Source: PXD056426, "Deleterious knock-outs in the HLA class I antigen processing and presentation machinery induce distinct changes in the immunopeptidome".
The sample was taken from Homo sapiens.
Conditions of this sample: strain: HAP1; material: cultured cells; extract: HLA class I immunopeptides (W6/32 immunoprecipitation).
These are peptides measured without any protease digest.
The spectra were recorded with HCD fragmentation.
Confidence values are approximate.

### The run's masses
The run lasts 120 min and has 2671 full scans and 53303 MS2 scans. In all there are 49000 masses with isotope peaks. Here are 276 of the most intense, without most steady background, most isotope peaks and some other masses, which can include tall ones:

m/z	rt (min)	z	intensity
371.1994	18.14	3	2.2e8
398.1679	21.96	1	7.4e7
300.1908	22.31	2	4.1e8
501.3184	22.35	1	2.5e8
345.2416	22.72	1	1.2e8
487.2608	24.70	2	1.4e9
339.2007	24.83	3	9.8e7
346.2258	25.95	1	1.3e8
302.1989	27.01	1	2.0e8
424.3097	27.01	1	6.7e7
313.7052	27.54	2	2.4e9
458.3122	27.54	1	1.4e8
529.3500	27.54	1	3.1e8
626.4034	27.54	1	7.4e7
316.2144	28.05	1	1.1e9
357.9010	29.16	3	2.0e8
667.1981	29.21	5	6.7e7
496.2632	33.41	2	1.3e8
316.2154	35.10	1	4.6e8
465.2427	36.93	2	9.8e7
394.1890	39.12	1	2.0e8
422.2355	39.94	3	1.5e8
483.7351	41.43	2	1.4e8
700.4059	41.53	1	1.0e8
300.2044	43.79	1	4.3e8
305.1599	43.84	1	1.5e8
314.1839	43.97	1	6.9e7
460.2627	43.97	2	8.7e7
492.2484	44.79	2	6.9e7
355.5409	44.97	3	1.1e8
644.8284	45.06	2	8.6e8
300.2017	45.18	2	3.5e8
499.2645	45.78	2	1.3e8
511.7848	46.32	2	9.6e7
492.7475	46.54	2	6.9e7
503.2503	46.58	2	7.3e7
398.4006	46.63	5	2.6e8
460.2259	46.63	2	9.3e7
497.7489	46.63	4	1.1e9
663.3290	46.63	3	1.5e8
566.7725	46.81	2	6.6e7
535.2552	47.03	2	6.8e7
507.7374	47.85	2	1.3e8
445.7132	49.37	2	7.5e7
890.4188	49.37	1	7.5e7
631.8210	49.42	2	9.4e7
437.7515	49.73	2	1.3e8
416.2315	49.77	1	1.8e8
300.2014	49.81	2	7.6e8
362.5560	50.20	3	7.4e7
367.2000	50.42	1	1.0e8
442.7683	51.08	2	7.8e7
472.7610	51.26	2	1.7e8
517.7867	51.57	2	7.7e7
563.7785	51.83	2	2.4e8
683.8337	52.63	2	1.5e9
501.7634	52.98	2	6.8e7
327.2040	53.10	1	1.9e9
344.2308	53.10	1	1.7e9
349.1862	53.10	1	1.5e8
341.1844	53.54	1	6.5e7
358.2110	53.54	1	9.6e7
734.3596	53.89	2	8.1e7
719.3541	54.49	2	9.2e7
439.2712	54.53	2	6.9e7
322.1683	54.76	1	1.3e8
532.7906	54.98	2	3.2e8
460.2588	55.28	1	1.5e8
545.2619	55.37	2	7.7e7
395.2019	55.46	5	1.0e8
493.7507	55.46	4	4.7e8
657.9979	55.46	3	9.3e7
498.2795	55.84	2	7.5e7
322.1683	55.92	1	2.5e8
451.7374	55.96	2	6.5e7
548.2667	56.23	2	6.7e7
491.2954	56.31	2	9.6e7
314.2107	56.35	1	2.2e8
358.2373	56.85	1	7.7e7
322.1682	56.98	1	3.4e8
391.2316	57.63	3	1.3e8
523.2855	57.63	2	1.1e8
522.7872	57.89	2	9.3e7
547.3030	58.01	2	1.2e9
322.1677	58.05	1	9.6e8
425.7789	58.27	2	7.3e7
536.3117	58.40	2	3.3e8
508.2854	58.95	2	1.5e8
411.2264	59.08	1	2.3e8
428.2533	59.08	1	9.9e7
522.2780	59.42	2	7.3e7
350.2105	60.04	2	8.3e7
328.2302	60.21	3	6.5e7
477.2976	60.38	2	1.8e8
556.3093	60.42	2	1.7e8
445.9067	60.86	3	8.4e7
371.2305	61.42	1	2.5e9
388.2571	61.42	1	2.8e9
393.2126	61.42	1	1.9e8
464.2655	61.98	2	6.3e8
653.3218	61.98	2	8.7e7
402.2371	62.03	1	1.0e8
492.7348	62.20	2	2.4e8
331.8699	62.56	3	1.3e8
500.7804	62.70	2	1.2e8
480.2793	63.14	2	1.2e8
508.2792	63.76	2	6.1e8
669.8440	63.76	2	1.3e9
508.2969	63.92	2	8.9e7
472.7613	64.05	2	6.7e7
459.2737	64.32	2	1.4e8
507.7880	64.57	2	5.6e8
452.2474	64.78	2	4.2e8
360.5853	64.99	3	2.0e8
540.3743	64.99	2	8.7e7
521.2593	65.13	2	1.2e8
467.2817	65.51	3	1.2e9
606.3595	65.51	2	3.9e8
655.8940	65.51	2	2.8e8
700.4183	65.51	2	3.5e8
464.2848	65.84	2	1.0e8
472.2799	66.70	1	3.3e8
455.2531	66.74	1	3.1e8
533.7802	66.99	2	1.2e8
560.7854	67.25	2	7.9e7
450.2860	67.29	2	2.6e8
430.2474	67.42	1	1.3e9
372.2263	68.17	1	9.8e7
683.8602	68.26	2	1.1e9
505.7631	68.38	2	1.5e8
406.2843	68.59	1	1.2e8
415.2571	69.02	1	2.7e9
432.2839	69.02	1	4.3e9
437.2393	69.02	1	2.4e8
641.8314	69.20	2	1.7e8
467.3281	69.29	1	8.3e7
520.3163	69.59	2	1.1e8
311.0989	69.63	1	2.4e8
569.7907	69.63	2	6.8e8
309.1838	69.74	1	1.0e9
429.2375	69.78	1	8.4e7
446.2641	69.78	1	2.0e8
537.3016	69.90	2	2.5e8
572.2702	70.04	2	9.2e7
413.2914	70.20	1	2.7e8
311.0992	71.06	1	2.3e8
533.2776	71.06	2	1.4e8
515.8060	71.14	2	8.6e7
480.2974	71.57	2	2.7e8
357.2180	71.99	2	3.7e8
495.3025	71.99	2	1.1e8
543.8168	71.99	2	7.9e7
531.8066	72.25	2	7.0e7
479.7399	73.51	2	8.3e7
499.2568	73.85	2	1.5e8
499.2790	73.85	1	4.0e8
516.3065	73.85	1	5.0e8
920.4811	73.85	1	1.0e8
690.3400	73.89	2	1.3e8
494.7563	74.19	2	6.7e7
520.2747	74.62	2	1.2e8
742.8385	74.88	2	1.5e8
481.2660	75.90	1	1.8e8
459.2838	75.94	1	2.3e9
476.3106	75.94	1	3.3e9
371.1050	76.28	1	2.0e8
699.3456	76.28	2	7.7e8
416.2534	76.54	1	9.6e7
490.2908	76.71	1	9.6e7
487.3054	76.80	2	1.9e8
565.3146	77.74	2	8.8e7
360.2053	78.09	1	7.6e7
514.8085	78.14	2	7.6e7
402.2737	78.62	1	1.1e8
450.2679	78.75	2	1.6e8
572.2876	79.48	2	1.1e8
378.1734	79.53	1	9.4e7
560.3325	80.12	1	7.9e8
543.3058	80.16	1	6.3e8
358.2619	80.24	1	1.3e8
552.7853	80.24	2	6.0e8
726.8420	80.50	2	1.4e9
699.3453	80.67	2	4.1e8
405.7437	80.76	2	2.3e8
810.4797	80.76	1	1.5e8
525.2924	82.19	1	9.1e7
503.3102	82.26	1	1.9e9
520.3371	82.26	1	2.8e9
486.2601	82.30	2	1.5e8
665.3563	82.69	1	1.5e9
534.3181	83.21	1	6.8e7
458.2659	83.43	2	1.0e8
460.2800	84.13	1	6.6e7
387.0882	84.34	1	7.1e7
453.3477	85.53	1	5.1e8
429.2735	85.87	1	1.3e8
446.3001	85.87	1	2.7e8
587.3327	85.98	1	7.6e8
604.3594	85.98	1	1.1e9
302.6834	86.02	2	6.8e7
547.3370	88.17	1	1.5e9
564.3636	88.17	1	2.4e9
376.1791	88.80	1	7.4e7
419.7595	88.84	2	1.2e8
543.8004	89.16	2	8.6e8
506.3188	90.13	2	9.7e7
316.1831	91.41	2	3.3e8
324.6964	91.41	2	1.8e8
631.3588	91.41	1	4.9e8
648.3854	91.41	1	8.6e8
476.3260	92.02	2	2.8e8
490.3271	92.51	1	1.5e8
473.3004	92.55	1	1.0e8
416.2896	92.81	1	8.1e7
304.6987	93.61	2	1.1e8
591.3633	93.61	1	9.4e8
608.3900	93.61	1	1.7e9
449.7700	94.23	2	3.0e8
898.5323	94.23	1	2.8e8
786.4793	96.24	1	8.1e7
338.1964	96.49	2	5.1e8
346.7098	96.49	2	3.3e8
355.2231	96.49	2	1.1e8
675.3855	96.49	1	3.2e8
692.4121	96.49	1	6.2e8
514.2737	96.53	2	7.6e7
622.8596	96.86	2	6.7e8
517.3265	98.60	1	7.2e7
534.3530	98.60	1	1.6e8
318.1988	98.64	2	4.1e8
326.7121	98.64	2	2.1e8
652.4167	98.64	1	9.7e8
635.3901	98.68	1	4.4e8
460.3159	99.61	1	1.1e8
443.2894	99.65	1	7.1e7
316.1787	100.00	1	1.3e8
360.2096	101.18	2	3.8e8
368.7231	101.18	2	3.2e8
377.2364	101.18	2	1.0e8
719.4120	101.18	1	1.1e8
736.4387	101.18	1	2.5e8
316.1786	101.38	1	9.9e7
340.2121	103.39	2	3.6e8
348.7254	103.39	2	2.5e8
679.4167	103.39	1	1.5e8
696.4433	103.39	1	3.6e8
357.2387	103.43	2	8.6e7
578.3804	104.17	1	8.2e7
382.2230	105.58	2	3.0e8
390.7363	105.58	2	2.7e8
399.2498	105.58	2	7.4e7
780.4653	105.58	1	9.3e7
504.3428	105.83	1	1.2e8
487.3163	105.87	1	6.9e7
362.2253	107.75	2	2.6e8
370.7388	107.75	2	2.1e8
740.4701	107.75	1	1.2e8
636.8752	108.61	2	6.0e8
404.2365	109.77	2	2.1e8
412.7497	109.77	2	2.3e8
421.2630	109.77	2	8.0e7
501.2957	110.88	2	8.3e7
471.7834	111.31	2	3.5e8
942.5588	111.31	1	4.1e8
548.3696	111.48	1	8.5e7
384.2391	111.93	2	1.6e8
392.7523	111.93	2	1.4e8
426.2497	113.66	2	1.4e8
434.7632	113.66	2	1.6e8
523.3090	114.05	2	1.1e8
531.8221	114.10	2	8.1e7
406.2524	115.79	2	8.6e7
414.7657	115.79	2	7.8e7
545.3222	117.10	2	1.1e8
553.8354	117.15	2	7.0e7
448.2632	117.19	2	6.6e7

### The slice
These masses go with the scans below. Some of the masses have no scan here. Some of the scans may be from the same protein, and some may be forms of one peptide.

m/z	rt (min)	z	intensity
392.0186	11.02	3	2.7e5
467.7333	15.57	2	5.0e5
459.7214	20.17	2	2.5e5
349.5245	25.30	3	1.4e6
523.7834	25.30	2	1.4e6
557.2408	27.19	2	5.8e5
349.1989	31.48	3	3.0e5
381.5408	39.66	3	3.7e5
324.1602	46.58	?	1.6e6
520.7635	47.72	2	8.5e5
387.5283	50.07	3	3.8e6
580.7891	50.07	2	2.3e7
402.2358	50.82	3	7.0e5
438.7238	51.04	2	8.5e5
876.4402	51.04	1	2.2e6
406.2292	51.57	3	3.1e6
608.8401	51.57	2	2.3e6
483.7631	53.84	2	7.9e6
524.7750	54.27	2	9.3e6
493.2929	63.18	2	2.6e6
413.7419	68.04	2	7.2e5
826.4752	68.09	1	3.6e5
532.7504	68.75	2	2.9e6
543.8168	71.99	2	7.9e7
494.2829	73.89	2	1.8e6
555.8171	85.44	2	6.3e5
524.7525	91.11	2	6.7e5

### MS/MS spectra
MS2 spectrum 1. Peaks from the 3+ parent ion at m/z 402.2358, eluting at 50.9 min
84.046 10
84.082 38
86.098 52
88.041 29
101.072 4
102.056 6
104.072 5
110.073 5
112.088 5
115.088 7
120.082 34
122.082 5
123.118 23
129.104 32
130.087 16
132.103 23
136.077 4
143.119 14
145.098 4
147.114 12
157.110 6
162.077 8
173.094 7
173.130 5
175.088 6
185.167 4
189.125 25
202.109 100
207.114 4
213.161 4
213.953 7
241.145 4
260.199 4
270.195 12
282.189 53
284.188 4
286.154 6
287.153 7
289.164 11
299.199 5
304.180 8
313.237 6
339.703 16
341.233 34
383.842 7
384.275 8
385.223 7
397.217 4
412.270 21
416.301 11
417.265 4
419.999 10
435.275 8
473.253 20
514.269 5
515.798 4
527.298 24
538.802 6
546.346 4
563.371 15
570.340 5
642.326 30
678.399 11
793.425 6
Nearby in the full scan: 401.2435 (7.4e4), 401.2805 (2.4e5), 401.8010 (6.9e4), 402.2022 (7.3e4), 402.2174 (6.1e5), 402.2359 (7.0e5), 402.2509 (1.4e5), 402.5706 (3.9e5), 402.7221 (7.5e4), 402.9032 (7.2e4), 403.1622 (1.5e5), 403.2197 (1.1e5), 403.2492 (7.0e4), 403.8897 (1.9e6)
Ranked matches:
1) RLAADDFRLK 0.99
Protein: Keratin, type I cytoskeletal 10 (KRT10, P13645) (or a close relative), a common contaminant
Fragment annotation: y4(2+) = 282.189 | imm L/I = 86.098 | imm K-NH3 = 84.082 | imm F = 120.082 | b3 = 341.233 | y1-H2O = 129.104 | b6 = 642.326 | imm D = 88.041 | b5 = 527.298 | b4 = 412.270 | b8(2+) = 473.253 | y1-NH3 = 130.087 | y5(2+) = 339.703 | y4 = 563.371 | b2 = 270.195 | y1 = 147.114 | y5 = 678.399 | y3 = 416.301 | a4 = 384.275 | int. FR = 304.180 | y6 = 793.425 | a3 = 313.237 | imm R-NH3 = 112.088 | y4-NH3 = 546.346 | int. FRL = 417.265 | y2 = 260.199 | y6(2+) = 397.217

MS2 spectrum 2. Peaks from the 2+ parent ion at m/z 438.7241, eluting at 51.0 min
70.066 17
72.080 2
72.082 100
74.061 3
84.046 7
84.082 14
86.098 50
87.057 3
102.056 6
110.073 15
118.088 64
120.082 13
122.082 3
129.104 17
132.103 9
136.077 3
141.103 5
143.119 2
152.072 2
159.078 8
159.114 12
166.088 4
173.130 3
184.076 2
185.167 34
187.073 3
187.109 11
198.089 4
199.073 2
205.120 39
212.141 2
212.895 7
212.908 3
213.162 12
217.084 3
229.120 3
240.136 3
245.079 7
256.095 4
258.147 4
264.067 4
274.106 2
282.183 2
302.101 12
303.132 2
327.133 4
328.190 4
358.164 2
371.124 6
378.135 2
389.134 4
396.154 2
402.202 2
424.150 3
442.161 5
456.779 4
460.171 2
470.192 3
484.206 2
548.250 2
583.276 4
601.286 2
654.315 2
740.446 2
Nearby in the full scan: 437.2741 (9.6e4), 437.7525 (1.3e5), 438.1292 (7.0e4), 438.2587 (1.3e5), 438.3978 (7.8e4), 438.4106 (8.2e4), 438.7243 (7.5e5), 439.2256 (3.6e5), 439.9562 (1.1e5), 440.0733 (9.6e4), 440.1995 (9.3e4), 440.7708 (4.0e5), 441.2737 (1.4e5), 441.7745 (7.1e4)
Ranked matches:
1) VLDEGSASV 0.99
Protein: Dual specificity protein phosphatase 2 (DUSP2, Q05923)
Fragment annotation: y1 = 118.088 | imm L/I = 86.098 | y2 = 205.120 | a2 = 185.167 | b2 = 213.162 | int. DEG = 302.101 | y2-H2O = 187.109 | imm E-H2O = 84.046 | imm E = 102.056 | b3 = 328.190 | int. DEGS = 389.134 | b6-H2O = 583.276 | y3-H2O = 258.147 | int. EGS-H2O = 256.095 | int. GSAS = 303.132 | y5-H2O = 402.202 | int. EGS = 274.106 | imm V = 72.080 | b6 = 601.286 | b7-H2O = 654.315 | int. LDE = 358.164

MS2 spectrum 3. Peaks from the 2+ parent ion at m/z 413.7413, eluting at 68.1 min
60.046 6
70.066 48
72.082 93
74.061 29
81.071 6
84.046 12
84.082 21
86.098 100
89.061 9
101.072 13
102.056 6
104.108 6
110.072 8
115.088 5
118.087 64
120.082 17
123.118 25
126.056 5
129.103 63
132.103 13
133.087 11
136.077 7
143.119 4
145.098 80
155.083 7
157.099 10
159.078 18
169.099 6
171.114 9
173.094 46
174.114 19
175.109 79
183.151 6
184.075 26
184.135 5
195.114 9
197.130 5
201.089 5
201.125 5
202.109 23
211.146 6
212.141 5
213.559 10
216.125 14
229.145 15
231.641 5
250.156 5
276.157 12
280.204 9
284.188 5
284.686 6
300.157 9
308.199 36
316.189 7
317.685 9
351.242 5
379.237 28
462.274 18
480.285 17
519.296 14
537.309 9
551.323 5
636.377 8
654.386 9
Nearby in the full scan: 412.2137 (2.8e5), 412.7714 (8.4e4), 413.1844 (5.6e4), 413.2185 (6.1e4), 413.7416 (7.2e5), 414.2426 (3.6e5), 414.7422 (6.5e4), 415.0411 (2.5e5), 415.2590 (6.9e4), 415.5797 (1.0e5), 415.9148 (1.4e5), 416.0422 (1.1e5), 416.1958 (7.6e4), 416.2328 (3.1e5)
Ranked matches:
1) TAPPIATGV 0.99
Protein: Protein PRRC2C (PRRC2C, Q9Y520)
Fragment annotation: imm L/I = 86.098 | imm V = 72.082 | a2 = 145.098 | y2 = 175.109 | y1 = 118.087 | imm P = 70.066 | b2 = 173.094 | int. PPI = 308.199 | a1 = 74.061 | int. APPI = 379.237 | int. TG = 159.078 | b5-H2O = 462.274 | b5 = 480.285 | y3 = 276.157 | y2-H2O = 157.099 | y7 = 654.386 | int. PPIATG = 537.309 | int. PP = 195.114 | y7-H2O = 636.377 | b2-H2O = 155.083 | int. AP = 169.099 | int. PI-CO = 183.151 | int. PI = 211.146 | b6 = 551.323

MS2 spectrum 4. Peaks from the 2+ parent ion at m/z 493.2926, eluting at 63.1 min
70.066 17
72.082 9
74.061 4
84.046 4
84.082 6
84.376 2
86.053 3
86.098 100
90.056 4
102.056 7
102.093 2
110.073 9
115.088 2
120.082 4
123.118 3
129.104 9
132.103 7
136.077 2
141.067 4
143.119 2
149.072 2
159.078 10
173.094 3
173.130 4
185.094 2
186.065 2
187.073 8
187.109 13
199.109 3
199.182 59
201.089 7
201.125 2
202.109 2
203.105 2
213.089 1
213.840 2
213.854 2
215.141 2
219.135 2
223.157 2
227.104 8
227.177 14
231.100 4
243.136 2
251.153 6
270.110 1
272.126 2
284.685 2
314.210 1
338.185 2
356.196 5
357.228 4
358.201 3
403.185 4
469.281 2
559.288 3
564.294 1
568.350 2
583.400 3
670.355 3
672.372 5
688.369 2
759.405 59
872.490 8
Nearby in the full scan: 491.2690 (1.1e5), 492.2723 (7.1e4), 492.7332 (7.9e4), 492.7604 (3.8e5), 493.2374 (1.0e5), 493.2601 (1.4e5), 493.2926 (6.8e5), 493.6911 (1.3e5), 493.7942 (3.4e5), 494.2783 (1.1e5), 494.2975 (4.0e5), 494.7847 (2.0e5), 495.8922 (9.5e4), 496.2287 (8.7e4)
Ranked matches:
1) LLSLRPSEA 0.99
Protein: C-type natriuretic peptide (NPPC, P23582)
Fragment annotation: imm L/I = 86.098 | y7 = 759.405 | a2 = 199.182 | imm P = 70.066 | b2 = 227.177 | y8 = 872.490 | y2-H2O = 201.089 | imm E = 102.056 | y6 = 672.372 | y4 = 403.185 | imm E-H2O = 84.046 | int. SLR = 357.228 | y1 = 90.056 | int. LS-CO = 173.130 | y5 = 559.288 | b5 = 583.400 | int. LS = 201.125 | int. PS = 185.094 | b3 = 314.210

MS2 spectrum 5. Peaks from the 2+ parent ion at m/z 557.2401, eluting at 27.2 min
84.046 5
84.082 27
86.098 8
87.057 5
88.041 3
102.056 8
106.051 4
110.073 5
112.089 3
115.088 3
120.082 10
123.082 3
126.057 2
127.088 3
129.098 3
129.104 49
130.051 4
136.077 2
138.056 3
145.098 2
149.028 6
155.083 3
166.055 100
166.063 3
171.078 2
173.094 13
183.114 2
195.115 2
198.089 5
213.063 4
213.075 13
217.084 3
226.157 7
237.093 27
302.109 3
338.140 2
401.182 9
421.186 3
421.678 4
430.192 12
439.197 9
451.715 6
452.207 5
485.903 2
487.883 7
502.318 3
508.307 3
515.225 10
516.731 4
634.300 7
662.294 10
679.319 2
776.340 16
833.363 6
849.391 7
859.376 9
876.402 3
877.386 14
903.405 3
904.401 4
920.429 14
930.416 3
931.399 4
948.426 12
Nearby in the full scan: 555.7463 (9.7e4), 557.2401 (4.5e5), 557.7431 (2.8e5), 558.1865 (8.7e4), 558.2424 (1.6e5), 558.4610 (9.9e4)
Ranked matches:
1) REDNFNTAM(+15.99) 0.99
Protein: Exosome RNA helicase MTR4 (MTREX, P42285)
Fragment annotation: y1 = 166.055 | y2 = 237.093 | b6 = 776.340 | b7 = 877.386 | a8 = 920.429 | y2-CH4SO = 173.094 | b8 = 948.426 | b7-H2O(2+) = 430.192 | b4 = 515.225 | b5 = 662.294 | imm F = 120.082 | b7-H2O = 859.376 | b3 = 401.182 | b7(2+) = 439.197 | imm E = 102.056 | a7 = 849.391 | a5 = 634.300 | imm N = 87.057 | imm E-H2O = 84.046 | b8-NH3 = 931.399 | b8-H2O = 930.416 | imm R-NH3 = 112.089 | imm D = 88.041 | y3 = 338.140

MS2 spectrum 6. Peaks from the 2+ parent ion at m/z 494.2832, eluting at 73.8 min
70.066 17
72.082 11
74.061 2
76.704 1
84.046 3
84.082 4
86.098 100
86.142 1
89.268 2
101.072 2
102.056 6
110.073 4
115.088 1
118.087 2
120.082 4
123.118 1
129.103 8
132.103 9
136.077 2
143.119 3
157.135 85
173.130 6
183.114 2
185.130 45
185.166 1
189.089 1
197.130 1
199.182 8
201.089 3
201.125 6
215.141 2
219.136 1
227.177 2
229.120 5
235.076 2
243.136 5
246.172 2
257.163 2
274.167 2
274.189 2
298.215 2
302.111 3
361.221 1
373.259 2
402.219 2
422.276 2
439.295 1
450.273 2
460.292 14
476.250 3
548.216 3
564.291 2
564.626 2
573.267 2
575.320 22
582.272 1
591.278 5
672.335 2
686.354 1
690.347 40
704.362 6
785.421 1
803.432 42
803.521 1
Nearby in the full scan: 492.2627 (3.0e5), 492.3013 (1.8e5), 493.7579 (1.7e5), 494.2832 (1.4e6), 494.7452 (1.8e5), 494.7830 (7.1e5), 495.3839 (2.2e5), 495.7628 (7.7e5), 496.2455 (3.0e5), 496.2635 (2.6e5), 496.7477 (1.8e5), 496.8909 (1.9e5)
Ranked matches:
1) ALLDDSVRV 0.99
Protein: Aladin (AAAS, Q9NRG9)
Fragment annotation: imm L/I = 86.098 | a2 = 157.135 | b2 = 185.130 | y7 = 803.432 | y6 = 690.347 | y5 = 575.320 | y4 = 460.292 | imm V = 72.082 | int. LL-CO = 199.182 | int. LD-CO = 201.125 | int. LD = 229.120 | int. LL = 227.177 | y1 = 118.087 | y3 = 373.259 | y2 = 274.189 | y2-NH3 = 257.163 | y7(2+) = 402.219 | y6-H2O = 672.335 | b3 = 298.215 | y7-H2O = 785.421

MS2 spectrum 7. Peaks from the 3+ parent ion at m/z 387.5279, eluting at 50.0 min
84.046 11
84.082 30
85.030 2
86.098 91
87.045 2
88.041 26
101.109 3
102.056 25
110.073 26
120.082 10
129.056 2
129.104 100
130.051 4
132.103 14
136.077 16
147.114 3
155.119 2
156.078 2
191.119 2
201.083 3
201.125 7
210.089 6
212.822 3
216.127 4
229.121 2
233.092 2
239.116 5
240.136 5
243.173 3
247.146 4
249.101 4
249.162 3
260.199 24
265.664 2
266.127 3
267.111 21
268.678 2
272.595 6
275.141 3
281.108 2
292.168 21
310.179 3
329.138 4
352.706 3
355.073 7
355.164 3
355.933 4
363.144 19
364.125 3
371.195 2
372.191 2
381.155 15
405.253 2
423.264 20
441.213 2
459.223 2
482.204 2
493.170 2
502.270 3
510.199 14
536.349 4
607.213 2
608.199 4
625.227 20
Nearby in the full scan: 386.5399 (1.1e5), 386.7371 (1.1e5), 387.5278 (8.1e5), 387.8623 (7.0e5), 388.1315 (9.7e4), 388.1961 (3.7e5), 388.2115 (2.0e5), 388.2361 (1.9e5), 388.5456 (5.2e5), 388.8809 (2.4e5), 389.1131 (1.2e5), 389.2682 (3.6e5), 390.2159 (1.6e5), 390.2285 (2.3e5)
Ranked matches:
1) HENEDIYKL 0.99
Protein: Importin subunit alpha-3 (KPNA4, O00629) (or a close relative)
Fragment annotation: imm L/I = 86.098 | imm K-NH3 = 84.082 | imm H = 110.073 | imm D = 88.041 | imm E = 102.056 | y2 = 260.199 | int. YK = 292.168 | b2 = 267.111 | b5 = 625.227 | y3 = 423.264 | b3-H2O = 363.144 | imm Y = 136.077 | b3 = 381.155 | b4 = 510.199 | y1 = 132.103 | imm E-H2O = 84.046 | int. DI-CO = 201.125 | a2 = 239.116 | y4 = 536.349 | b5-NH3 = 608.199 | b2-H2O = 249.101 | y2-NH3 = 243.173 | b3-NH3 = 364.125 | imm K = 101.109 | a4 = 482.204 | int. DI = 229.121 | b5-H2O = 607.213 | b4-NH3 = 493.170 | y4(2+) = 268.678 | y3-H2O = 405.253

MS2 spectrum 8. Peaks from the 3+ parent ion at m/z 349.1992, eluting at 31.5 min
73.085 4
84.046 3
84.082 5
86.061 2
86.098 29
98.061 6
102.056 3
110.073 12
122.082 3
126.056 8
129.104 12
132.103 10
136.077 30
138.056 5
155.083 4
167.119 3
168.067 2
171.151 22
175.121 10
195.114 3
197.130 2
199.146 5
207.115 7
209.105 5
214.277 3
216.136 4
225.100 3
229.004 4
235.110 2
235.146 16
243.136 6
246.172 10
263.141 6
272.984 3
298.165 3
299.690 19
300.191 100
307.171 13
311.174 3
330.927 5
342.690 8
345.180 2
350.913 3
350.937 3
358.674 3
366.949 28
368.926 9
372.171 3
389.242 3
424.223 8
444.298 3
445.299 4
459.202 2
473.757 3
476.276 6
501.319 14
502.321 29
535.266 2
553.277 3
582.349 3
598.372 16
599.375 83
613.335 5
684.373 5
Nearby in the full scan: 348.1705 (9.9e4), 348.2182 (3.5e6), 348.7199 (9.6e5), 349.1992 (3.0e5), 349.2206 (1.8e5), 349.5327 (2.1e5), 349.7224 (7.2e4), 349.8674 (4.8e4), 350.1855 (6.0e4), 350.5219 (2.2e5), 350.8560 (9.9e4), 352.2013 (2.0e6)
Ranked matches:
1) VVYAHSKEL 0.99
Protein: Potassium voltage-gated channel subfamily KQT member 2 (KCNQ2, O43526) (or a close relative)
Fragment annotation: imm Y = 136.077 | imm L/I = 86.098 | a2 = 171.151 | y5(2+) = 307.171 | imm H = 110.073 | y1 = 132.103 | y6(2+) = 342.690 | y7(2+) = 424.223 | y4 = 476.276 | y2-H2O = 243.136 | y6 = 684.373 | y5 = 613.335 | imm K-NH3 = 84.082 | b2 = 199.146 | int. YAH = 372.171 | y8(2+) = 473.757 | imm E-H2O = 84.046 | y5-H2O(2+) = 298.165 | imm E = 102.056 | y3 = 389.242 | int. YAHS = 459.202 | int. SKE = 345.180

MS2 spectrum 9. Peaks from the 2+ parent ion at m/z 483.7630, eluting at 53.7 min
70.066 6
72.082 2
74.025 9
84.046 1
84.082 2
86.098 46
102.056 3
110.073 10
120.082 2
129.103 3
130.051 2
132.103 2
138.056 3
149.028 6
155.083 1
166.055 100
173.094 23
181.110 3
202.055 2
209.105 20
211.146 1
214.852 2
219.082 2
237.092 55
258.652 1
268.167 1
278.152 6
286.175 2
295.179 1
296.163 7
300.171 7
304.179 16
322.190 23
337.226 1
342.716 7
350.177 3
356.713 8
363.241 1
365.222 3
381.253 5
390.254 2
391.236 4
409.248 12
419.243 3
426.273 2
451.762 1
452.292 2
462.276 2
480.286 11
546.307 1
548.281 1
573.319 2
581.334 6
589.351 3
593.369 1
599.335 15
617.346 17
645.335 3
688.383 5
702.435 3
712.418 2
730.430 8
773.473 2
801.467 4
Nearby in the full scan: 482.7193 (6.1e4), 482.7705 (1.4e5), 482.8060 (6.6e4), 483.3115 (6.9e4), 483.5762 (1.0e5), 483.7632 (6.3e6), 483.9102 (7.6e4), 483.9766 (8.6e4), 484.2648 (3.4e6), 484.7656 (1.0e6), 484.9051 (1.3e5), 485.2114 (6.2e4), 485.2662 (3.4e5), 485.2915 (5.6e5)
Ranked matches:
1) HAIPPTLAM(+15.99) 0.98
Protein: CCR4-NOT transcription complex subunit 1 (CNOT1, A5YKK6)
Fragment annotation: y1 = 166.055 | y2 = 237.092 | imm L/I = 86.098 | b3 = 322.190 | y2-CH4SO = 173.094 | b2 = 209.105 | b6 = 617.346 | b3-H2O = 304.179 | b6-H2O = 599.335 | int. IPPT = 409.248 | int. PPTLA = 480.286 | imm H = 110.073 | b7-H2O(2+) = 356.713 | b7 = 730.430 | int. PPT = 296.163 | b6-H2O(2+) = 300.171 | imm P = 70.066 | int. PPT-H2O = 278.152 | y6-CH4SO = 581.334 | b8 = 801.467 | b4 = 419.243 | y3 = 350.177 | a7 = 702.435 | y1-CH4SO = 102.056 | y6 = 645.335 | a6 = 589.351 | a2 = 181.110 | y3-CH4SO = 286.175 | b7-H2O = 712.418 | a8 = 773.473 | y2-H2O = 219.082 | p-CH4SO(2+) = 451.762 | y5 = 548.281 | int. IP = 211.146 | b5(2+) = 258.652

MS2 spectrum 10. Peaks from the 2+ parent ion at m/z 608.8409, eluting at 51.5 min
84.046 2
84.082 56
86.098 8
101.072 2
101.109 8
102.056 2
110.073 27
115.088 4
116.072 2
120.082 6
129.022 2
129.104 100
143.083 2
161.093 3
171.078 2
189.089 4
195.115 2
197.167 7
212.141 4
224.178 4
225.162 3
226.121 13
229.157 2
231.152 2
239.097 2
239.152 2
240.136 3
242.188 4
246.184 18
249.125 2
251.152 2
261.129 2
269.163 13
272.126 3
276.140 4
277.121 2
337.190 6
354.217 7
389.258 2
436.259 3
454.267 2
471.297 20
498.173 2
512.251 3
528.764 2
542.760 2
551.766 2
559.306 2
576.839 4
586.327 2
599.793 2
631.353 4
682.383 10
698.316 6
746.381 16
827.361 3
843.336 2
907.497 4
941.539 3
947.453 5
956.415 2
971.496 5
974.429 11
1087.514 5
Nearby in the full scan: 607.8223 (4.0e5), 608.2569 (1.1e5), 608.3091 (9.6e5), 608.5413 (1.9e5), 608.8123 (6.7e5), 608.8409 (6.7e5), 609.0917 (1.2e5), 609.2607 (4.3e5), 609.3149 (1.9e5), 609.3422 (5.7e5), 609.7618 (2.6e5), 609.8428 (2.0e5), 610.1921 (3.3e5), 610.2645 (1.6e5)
Ranked matches:
1) KM(+15.99)LEIDPQKV 0.90
Protein: Acetyl-CoA acetyltransferase, mitochondrial (ACAT1, P24752)
Fragment annotation: imm K-NH3 = 84.082 | y4 = 471.297 | y2 = 246.184 | b6 = 746.381 | y6-NH3 = 682.383 | imm L/I = 86.098 | a1 = 101.109 | int. PQK = 354.217 | b8 = 971.496 | b2-CH4SO = 212.141 | p-CH4SO(2+) = 576.839 | b8-CH4SO = 907.497 | b5 = 631.353 | b2 = 276.140 | y8 = 941.539 | imm E-H2O = 84.046 | imm Q = 101.072 | y2-NH3 = 229.157 | imm E = 102.056 | y5 = 586.327 | y4-NH3 = 454.267
Probably mixed in: KLFEGENEHL, 2+, precursor 608.31. Ions: b2 = 242.188 | y2 = 269.163 | b3 = 389.258 | y4 = 512.251 | y6 = 698.316 | y7 = 827.361 | b8 = 947.453 | y8 = 974.429 | y9 = 1087.514

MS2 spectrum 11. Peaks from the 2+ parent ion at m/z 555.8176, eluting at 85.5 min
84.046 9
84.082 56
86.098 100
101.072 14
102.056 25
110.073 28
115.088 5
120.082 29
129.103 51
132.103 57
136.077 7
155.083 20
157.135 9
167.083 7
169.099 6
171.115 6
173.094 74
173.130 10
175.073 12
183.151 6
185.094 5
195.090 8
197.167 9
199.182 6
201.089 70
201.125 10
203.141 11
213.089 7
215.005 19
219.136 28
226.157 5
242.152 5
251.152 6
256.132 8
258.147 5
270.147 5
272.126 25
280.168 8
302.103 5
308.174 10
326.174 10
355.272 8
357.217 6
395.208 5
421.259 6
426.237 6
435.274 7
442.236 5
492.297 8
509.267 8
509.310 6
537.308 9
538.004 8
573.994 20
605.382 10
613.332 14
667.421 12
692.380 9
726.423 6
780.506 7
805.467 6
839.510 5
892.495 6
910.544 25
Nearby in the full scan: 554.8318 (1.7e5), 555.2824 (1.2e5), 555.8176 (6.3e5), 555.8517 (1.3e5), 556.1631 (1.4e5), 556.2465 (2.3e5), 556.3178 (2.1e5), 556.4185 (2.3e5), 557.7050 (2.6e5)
Ranked matches:
1) AEAIIHGLSSL 0.99
Protein: Telomeric repeat-binding factor 1 (TERF1, P54274)
Fragment annotation: imm L/I = 86.098 | a2 = 173.094 | b2 = 201.089 | y1 = 132.103 | y2 = 219.136 | imm H = 110.073 | y9 = 910.544 | imm E = 102.056 | b3 = 272.126 | y6 = 613.332 | int. SS = 175.073 | int. IHG = 308.174 | y2-H2O = 201.125 | b7 = 692.380 | imm E-H2O = 84.046 | int. HG = 195.090 | int. AIIH = 435.274 | b9 = 892.495 | b8 = 805.467 | int. IH = 251.152 | int. GL = 171.115 | int. IIHG = 421.259 | y7 = 726.423 | int. GLS = 258.147 | int. HGLS = 395.208 | y8 = 839.510

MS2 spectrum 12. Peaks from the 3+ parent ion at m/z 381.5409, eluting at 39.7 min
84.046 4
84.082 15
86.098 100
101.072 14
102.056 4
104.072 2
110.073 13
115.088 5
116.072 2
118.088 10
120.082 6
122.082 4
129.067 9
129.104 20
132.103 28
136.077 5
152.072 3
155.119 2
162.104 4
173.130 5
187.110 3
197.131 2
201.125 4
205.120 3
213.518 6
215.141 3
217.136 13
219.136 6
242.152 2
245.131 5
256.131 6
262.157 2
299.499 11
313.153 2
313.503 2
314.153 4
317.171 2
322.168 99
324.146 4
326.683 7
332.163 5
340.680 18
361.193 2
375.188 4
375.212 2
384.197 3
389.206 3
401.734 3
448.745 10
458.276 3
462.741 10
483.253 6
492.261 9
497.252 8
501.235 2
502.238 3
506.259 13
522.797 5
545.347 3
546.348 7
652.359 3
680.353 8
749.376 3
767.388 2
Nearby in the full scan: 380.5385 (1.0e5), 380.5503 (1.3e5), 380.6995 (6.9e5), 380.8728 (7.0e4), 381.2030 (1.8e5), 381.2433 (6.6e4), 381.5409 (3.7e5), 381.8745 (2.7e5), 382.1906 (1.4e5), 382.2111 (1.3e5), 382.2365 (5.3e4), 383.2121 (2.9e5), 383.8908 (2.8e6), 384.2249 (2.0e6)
Ranked matches: unidentified

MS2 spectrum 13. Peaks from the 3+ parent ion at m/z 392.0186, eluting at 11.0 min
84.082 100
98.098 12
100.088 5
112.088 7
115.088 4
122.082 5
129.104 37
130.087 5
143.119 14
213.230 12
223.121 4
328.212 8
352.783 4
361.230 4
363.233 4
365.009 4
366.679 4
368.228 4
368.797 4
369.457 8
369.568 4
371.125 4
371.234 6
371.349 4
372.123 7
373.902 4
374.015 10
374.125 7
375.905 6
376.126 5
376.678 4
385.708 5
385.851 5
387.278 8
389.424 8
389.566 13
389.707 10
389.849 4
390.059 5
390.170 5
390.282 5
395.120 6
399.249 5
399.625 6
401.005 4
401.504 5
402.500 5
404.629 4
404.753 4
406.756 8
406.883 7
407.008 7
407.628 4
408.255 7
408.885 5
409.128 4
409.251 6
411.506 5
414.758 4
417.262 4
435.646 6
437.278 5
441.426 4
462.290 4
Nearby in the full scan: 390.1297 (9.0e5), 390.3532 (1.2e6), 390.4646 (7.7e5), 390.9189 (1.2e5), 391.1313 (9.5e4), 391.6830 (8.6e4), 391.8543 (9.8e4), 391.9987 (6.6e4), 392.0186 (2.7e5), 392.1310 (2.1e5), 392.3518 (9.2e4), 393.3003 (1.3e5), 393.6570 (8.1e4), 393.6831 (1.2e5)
Ranked matches: no peptide assigned

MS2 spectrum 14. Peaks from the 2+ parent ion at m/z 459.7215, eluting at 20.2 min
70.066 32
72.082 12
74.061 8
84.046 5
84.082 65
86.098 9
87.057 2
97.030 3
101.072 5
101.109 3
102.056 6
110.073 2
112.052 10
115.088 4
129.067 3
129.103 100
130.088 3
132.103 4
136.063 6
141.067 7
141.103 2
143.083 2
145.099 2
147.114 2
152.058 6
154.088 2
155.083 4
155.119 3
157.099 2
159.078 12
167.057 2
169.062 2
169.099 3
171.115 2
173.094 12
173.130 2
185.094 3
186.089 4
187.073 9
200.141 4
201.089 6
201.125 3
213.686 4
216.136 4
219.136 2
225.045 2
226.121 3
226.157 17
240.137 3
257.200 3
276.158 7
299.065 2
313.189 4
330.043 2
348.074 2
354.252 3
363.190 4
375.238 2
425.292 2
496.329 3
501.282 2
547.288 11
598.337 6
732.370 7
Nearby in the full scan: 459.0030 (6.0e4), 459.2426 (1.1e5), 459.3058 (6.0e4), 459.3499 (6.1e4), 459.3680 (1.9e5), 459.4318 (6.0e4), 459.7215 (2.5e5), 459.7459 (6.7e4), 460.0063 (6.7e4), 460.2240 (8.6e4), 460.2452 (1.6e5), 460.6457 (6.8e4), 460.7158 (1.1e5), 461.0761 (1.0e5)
Ranked matches:
1) GEGQGDRSL 0.90
Protein: AMP deaminase 2 (AMPD2, Q01433)
Fragment annotation: a2 = 159.078 | y5 = 547.288 | imm L/I = 86.098 | b2 = 187.073 | y7 = 732.370 | imm E = 102.056 | imm E-H2O = 84.046 | imm Q = 101.072 | y1 = 132.103 | y2-H2O = 201.125 | y2 = 219.136 | b2-H2O = 169.062 | y3 = 375.238

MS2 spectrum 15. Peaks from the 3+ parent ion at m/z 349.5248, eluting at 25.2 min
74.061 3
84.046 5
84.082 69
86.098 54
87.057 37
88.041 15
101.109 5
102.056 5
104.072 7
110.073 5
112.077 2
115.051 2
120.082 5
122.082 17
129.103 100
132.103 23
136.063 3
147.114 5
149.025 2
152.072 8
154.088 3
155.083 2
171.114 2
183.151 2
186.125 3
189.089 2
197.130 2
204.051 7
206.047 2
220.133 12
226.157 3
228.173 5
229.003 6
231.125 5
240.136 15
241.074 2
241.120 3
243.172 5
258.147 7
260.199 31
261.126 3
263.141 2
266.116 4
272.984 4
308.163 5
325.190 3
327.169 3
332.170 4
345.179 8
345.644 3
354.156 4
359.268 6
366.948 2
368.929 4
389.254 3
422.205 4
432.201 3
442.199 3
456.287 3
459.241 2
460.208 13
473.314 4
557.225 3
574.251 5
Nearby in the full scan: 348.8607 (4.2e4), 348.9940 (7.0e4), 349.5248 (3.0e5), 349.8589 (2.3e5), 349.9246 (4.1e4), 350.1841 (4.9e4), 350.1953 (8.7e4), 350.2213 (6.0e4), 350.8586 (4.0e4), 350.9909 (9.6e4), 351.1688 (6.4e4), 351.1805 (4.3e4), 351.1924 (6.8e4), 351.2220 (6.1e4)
Ranked matches:
1) KESDNNVKL 0.99
Protein: Coatomer subunit beta (COPB1, P53618)
Fragment annotation: imm K-NH3 = 84.082 | imm L/I = 86.098 | imm N = 87.057 | y2 = 260.199 | y1 = 132.103 | imm D = 88.041 | b2-H2O = 240.136 | b4 = 460.208 | b3 = 345.179 | b2 = 258.147 | y3 = 359.268 | imm E-H2O = 84.046 | a1 = 101.109 | imm E = 102.056 | y2-NH3 = 243.172 | b5 = 574.251 | y4 = 473.314 | b5-NH3 = 557.225 | b2-NH3 = 241.120 | y4-NH3 = 456.287 | b4-H2O = 442.199 | b3-H2O = 327.169

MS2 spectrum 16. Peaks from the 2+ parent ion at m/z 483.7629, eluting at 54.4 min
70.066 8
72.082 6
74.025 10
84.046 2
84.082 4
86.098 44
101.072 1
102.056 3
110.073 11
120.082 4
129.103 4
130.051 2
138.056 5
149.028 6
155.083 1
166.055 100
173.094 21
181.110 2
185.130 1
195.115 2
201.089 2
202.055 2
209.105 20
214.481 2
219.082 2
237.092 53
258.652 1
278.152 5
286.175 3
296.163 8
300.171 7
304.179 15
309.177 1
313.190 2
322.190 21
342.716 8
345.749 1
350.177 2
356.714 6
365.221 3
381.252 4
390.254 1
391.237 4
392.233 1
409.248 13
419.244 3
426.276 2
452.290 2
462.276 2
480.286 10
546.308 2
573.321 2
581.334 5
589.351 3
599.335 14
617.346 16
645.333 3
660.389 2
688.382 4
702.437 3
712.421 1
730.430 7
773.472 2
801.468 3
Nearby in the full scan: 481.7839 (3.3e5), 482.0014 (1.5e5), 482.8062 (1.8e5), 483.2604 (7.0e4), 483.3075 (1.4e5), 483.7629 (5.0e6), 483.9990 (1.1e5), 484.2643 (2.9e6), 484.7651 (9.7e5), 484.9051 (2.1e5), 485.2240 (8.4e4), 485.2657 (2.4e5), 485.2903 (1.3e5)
The same precursor as scan 9. Shared peaks include that scan's b5(2+), b6, b7, b8, y1, y2, y3 and y6.
Ranked matches:
1) HAIPPTLAM(+15.99) 0.98
Protein: CCR4-NOT transcription complex subunit 1 (CNOT1, A5YKK6)
Fragment annotation: y1 = 166.055 | y2 = 237.092 | imm L/I = 86.098 | y2-CH4SO = 173.094 | b3 = 322.190 | b2 = 209.105 | b6 = 617.346 | b3-H2O = 304.179 | b6-H2O = 599.335 | int. IPPT = 409.248 | imm H = 110.073 | int. PPTLA = 480.286 | imm P = 70.066 | int. PPT = 296.163 | b6-H2O(2+) = 300.171 | b7 = 730.430 | b7-H2O(2+) = 356.714 | int. PPT-H2O = 278.152 | y6-CH4SO = 581.334 | b8 = 801.468 | a7 = 702.437 | y1-CH4SO = 102.056 | y6 = 645.333 | y3-CH4SO = 286.175 | a6 = 589.351 | b4 = 419.244 | y3 = 350.177 | a2 = 181.110 | a8 = 773.472 | y2-H2O = 219.082 | int. PP = 195.115 | b6(2+) = 309.177 | b5(2+) = 258.652 | b7-H2O = 712.421 | int. AI = 185.130 | b8-H2O(2+) = 392.233

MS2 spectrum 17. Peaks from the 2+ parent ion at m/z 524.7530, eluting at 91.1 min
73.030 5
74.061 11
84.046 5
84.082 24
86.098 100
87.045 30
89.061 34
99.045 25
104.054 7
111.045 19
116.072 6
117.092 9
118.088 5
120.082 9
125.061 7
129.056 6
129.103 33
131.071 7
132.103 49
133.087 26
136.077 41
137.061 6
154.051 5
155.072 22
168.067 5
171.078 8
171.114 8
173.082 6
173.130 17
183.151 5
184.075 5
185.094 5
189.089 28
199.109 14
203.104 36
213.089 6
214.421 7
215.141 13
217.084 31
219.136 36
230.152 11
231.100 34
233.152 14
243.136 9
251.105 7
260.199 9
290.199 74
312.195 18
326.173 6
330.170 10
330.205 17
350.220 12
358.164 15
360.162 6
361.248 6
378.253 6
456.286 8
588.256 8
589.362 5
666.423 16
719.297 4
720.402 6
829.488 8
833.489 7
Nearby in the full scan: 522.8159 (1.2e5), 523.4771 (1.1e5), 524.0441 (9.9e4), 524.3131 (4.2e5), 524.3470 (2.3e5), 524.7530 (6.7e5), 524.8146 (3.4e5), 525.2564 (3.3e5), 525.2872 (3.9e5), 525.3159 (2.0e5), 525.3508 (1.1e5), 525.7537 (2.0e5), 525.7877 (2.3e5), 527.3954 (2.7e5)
Ranked matches:
1) TEIEDMPTL 0.99
Protein: E3 ubiquitin-protein ligase RNF168 (RNF168, Q8IYW5)
Fragment annotation: imm L/I = 86.098 | y1 = 132.103 | a2 = 203.104 | b2 = 231.100 | y3-H2O = 312.195 | y3 = 330.205 | int. IED = 358.164 | y2 = 233.152 | y2-H2O = 215.141 | a1 = 74.061 | b5 = 588.256 | imm M = 104.054 | b2-H2O = 213.089 | b3-H2O = 326.173 | imm E-H2O = 84.046 | b6 = 719.297

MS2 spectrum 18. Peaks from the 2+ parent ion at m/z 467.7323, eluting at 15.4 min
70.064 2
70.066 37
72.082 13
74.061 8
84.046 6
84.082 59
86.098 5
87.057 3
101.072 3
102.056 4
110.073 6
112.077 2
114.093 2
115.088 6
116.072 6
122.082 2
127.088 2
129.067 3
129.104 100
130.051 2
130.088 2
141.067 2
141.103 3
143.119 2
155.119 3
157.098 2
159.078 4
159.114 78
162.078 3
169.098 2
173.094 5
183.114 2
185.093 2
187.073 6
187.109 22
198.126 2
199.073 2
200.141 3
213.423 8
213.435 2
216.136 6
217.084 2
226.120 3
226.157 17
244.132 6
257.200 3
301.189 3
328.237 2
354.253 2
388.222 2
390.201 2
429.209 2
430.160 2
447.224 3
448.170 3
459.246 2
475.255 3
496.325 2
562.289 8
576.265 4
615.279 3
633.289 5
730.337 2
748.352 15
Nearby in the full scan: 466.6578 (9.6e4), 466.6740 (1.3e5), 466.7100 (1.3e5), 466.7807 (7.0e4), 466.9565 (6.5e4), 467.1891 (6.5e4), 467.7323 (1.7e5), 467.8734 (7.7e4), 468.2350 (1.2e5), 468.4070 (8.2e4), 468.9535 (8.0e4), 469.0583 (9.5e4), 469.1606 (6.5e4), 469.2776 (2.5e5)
Ranked matches:
1) SVGESSSKGP 0.99
Protein: Keratin, type I cytoskeletal 10 (KRT10, P13645) (or a close relative), a common contaminant
Fragment annotation: a2 = 159.114 | imm K-NH3 = 84.082 | b2 = 187.109 | y8 = 748.352 | imm V = 72.082 | y6 = 562.289 | a3 = 216.136 | b3 = 244.132 | imm E-H2O = 84.046 | y1 = 116.072 | y2 = 173.094 | imm E = 102.056 | b3-H2O = 226.120 | y3 = 301.189 | y5 = 475.255 | y4 = 388.222 | int. SSSK = 390.201 | imm P = 70.064 | b2-H2O = 169.098 | y8-H2O = 730.337

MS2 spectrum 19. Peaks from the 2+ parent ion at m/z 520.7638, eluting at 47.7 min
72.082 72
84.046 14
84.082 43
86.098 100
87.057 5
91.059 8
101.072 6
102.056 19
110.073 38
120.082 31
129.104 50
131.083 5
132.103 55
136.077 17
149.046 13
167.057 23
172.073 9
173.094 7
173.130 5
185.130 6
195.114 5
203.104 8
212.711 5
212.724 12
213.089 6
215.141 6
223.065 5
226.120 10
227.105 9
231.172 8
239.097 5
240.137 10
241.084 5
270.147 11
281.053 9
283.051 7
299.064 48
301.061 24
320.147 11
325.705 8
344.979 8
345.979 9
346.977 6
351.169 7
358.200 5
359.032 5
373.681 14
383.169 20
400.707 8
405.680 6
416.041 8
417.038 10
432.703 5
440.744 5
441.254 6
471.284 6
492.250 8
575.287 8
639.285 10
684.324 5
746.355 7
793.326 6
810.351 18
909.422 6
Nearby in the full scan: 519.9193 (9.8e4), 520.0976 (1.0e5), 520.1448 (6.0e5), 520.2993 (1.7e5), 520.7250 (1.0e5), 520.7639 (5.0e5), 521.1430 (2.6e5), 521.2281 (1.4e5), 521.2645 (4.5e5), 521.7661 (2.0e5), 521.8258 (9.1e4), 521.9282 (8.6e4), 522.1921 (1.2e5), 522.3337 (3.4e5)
Ranked matches:
1) KEAYM(+15.99)GNVL 0.99
Protein: Acetyl-CoA acetyltransferase, mitochondrial (ACAT1, P24752)
Fragment annotation: imm L/I = 86.098 | imm V = 72.082 | y1 = 132.103 | imm K-NH3 = 84.082 | imm E = 102.056 | b7 = 810.351 | imm Y = 136.077 | imm E-H2O = 84.046 | b5(2+) = 320.147 | b2-H2O = 240.137 | b5 = 639.285 | y2 = 231.172 | b4 = 492.250 | b5-CH4SO = 575.287 | b7-CH4SO = 746.355 | b8 = 909.422 | b7(2+) = 405.680 | b7-NH3 = 793.326 | imm N = 87.057

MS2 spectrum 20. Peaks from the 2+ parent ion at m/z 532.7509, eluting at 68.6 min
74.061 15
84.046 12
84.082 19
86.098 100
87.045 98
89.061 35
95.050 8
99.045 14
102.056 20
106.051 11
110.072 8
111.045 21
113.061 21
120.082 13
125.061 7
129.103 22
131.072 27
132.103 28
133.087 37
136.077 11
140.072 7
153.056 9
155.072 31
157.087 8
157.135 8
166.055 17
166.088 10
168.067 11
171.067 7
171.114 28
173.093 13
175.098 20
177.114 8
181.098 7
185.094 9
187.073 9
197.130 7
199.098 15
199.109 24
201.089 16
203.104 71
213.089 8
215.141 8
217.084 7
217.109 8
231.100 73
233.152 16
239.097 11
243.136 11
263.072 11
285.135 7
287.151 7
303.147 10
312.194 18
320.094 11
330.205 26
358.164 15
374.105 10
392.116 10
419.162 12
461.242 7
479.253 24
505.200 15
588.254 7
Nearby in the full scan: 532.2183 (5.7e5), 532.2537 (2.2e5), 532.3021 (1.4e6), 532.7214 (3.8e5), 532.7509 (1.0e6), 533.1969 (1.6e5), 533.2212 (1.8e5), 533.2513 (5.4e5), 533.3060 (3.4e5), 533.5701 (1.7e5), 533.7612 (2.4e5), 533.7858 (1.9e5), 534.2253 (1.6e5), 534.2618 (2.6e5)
Compared with scan 17, the neutral mass is about 16.00 Da heavier. Recurring here: scan 17's b2, b5, y1, y2 and y3.
Ranked matches:
1) TEIEDM(+15.99)PTL 0.99
Protein: E3 ubiquitin-protein ligase RNF168 (RNF168, Q8IYW5)
Fragment annotation: imm L/I = 86.098 | b2 = 231.100 | a2 = 203.104 | y1 = 132.103 | y3 = 330.205 | imm E = 102.056 | y3-H2O = 312.194 | y2 = 233.152 | a1 = 74.061 | int. IEDM(+15.99) = 505.200 | int. IED = 358.164 | imm E-H2O = 84.046 | int. EDM(+15.99)-H2O = 374.105 | int. EDM(+15.99) = 392.116 | b2-H2O = 213.089 | y2-H2O = 215.141 | b5 = 588.254

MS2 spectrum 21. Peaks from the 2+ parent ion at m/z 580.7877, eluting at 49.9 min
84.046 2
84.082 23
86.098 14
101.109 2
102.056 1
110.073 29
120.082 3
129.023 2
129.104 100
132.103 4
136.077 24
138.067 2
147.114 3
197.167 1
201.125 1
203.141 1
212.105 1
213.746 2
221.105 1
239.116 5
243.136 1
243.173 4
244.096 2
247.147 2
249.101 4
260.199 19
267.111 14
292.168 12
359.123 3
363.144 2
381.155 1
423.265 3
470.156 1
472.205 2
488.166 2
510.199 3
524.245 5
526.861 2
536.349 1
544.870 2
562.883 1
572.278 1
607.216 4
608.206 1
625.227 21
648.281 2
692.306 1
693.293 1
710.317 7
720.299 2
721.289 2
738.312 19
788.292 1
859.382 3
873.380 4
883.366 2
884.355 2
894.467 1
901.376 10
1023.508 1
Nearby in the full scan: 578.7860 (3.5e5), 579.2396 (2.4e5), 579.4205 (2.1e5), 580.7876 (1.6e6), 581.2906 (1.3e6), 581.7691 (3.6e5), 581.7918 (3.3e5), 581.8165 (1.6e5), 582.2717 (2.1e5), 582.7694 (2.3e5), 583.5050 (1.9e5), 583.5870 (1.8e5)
Same neutral mass as scan 7, in a different charge state and at about the same time. The peaks in common include scan 7's b2, b3, b4, b5, y1, y2, y3 and y4.
Ranked matches:
1) HENEDIYKL 0.99
Protein: Importin subunit alpha-3 (KPNA4, O00629) (or a close relative)
Fragment annotation: imm H = 110.073 | imm Y = 136.077 | imm K-NH3 = 84.082 | b5 = 625.227 | y2 = 260.199 | b6 = 738.312 | imm L/I = 86.098 | b2 = 267.111 | int. YK = 292.168 | b7 = 901.376 | a6 = 710.317 | a2 = 239.116 | y1 = 132.103 | b2-H2O = 249.101 | y2-NH3 = 243.173 | a7 = 873.380 | b5-H2O = 607.216 | y3 = 423.265 | b4 = 510.199 | int. NED = 359.123 | b6-H2O = 720.299 | b3-H2O = 363.144 | int. EN = 244.096 | b6-NH3 = 721.289 | int. ENED = 488.166 | int. NEDI = 472.205 | imm K = 101.109 | b7-H2O = 883.366 | imm E-H2O = 84.046 | b7-NH3 = 884.355 | y7 = 894.467 | y8 = 1023.508 | p-NH3(2+) = 572.278 | b3 = 381.155 | imm E = 102.056 | b5-NH3 = 608.206 | y4 = 536.349

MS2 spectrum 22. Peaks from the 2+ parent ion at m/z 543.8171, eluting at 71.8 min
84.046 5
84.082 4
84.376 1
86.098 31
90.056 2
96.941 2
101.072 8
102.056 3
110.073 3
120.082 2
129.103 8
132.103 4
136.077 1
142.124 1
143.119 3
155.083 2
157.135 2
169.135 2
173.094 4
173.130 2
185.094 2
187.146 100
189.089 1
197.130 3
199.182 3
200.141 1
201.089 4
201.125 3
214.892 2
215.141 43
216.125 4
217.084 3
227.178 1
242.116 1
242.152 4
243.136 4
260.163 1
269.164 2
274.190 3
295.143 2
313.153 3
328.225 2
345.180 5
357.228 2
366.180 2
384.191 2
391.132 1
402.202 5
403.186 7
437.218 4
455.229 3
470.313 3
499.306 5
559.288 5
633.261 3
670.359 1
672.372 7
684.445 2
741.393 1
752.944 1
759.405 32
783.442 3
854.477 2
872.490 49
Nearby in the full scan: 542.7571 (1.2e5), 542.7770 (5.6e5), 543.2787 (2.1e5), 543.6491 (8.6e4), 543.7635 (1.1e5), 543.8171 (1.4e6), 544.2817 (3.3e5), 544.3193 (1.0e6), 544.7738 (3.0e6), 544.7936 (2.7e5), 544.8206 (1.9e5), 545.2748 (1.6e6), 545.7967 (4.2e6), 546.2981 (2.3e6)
Against scan 4, this peptide measures about 101.05 Da heavier. The peaks in common include scan 4's y1, y4, y5, y6, y7 and y8. Moved by the same mass: scan 4's b2 to 328.225 (b3 here), b5 to 684.445 (b6 here).
Ranked matches:
1) TLLSLRPSEA 0.99
Protein: C-type natriuretic peptide (NPPC, P23582)
Fragment annotation: a2 = 187.146 | y8 = 872.490 | b2 = 215.141 | y7 = 759.405 | imm L/I = 86.098 | y6 = 672.372 | y4 = 403.186 | imm E-H2O = 84.046 | y5 = 559.288 | y2-H2O = 201.089 | int. LSLR = 470.313 | imm E = 102.056 | b2-H2O = 197.130 | int. LS = 201.125 | int. SE = 217.084 | int. LL-CO = 199.182 | y8-H2O = 854.477 | int. LS-CO = 173.130 | int. SLR = 357.228 | b6 = 684.445 | int. PS = 185.094 | b3 = 328.225 | y1 = 90.056 | int. LL = 227.178 | int. SE-CO = 189.089 | y7-H2O = 741.393

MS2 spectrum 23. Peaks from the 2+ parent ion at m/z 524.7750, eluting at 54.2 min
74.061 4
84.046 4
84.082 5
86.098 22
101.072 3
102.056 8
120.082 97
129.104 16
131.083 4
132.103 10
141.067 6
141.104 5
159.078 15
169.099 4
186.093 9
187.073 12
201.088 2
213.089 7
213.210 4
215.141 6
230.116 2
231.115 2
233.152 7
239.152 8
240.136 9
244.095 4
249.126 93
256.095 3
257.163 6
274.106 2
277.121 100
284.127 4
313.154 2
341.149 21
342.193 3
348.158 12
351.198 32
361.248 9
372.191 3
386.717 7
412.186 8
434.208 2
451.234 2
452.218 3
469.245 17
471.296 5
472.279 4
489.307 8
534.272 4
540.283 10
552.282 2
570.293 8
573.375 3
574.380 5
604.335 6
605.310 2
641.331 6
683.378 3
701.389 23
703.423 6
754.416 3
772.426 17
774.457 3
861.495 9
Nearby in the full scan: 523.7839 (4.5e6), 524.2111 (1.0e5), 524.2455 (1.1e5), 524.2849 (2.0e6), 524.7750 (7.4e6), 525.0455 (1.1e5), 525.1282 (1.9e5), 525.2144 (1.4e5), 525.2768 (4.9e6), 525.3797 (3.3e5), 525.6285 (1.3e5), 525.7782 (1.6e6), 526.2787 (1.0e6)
Ranked matches:
1) FEAPDQKTL 0.99
Protein: Protein PRRC2C (PRRC2C, Q9Y520)
Fragment annotation: b2 = 277.121 | imm F = 120.082 | a2 = 249.126 | y6(2+) = 351.198 | y6 = 701.389 | imm L/I = 86.098 | int. PDQ = 341.149 | y7 = 772.426 | int. PDQK = 469.245 | b3 = 348.158 | y1 = 132.103 | y3 = 361.248 | imm E = 102.056 | int. APDQ = 412.186 | y4 = 489.307 | int. PDQKT = 570.293 | y7(2+) = 386.717 | int. PD = 213.089 | y2 = 233.152 | y2-H2O = 215.141 | y5 = 604.335 | int. QK = 257.163 | int. AP-CO = 141.104 | imm K-NH3 = 84.082 | y4-H2O = 471.296 | y4-NH3 = 472.279 | imm T = 74.061 | imm E-H2O = 84.046 | int. DQ = 244.095 | int. AP = 169.099 | int. APD = 284.127 | int. DQK = 372.191 | y6-H2O(2+) = 342.193 | y6-H2O = 683.378 | y7-H2O = 754.416 | imm Q = 101.072 | int. EA = 201.088 | y8(2+) = 451.234

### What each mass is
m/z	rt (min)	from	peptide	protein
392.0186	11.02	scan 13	unassigned	-
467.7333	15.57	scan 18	SVGESSSKGP	KRT10 (or a close relative), a contaminant
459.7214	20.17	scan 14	GEGQGDRSL	AMPD2
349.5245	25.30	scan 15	KESDNNVKL	COPB1
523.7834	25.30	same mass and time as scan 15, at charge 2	KESDNNVKL	COPB1
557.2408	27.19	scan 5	REDNFNTAM(+15.99)	MTREX
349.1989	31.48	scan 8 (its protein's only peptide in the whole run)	VVYAHSKEL	KCNQ2 (or a close relative) (rests on one peptide)
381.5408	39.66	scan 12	unassigned	-
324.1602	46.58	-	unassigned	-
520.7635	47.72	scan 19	KEAYM(+15.99)GNVL	ACAT1
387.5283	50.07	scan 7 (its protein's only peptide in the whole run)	HENEDIYKL	KPNA4 (or a close relative) (rests on one peptide)
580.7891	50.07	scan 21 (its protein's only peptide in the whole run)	HENEDIYKL	KPNA4 (or a close relative) (rests on one peptide)
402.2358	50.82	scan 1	RLAADDFRLK	KRT10 (or a close relative), a contaminant
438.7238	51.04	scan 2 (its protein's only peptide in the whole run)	VLDEGSASV	DUSP2 (rests on one peptide)
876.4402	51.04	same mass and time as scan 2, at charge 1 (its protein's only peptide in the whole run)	VLDEGSASV	DUSP2 (rests on one peptide)
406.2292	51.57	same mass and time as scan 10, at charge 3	KM(+15.99)LEIDPQKV	ACAT1
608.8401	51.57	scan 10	KM(+15.99)LEIDPQKV	ACAT1
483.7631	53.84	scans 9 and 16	HAIPPTLAM(+15.99)	CNOT1
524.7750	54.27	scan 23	FEAPDQKTL	PRRC2C
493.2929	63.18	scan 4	LLSLRPSEA	NPPC
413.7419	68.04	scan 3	TAPPIATGV	PRRC2C
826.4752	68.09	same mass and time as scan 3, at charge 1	TAPPIATGV	PRRC2C
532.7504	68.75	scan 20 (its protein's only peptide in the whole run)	TEIEDM(+15.99)PTL	RNF168 (rests on one peptide)
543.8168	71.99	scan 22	TLLSLRPSEA	NPPC
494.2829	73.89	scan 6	ALLDDSVRV	AAAS
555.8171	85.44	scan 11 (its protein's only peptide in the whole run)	AEAIIHGLSSL	TERF1 (rests on one peptide)
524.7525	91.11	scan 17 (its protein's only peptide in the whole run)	TEIEDMPTL	RNF168 (rests on one peptide)

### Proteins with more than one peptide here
- Scans 1 and 18: 2 peptides of Keratin, type I cytoskeletal 10 (KRT10, P13645), a common contaminant. These scans cover residues 228-237 and 573-582 of its 584 residues. 1 of the peptides could also come from a close relative.
- Scans 3 and 23: 2 peptides of Protein PRRC2C (PRRC2C, Q9Y520). These scans cover residues 896-904 and 2273-2281 of its 2896 residues.
- Scans 4 and 22: 2 peptides of C-type natriuretic peptide (NPPC, P23582). These scans cover residues 14-23 of its 126 residues.
- Scans 10 and 19: 2 peptides of Acetyl-CoA acetyltransferase, mitochondrial (ACAT1, P24752). These scans cover residues 87-95 and 365-374 of its 427 residues.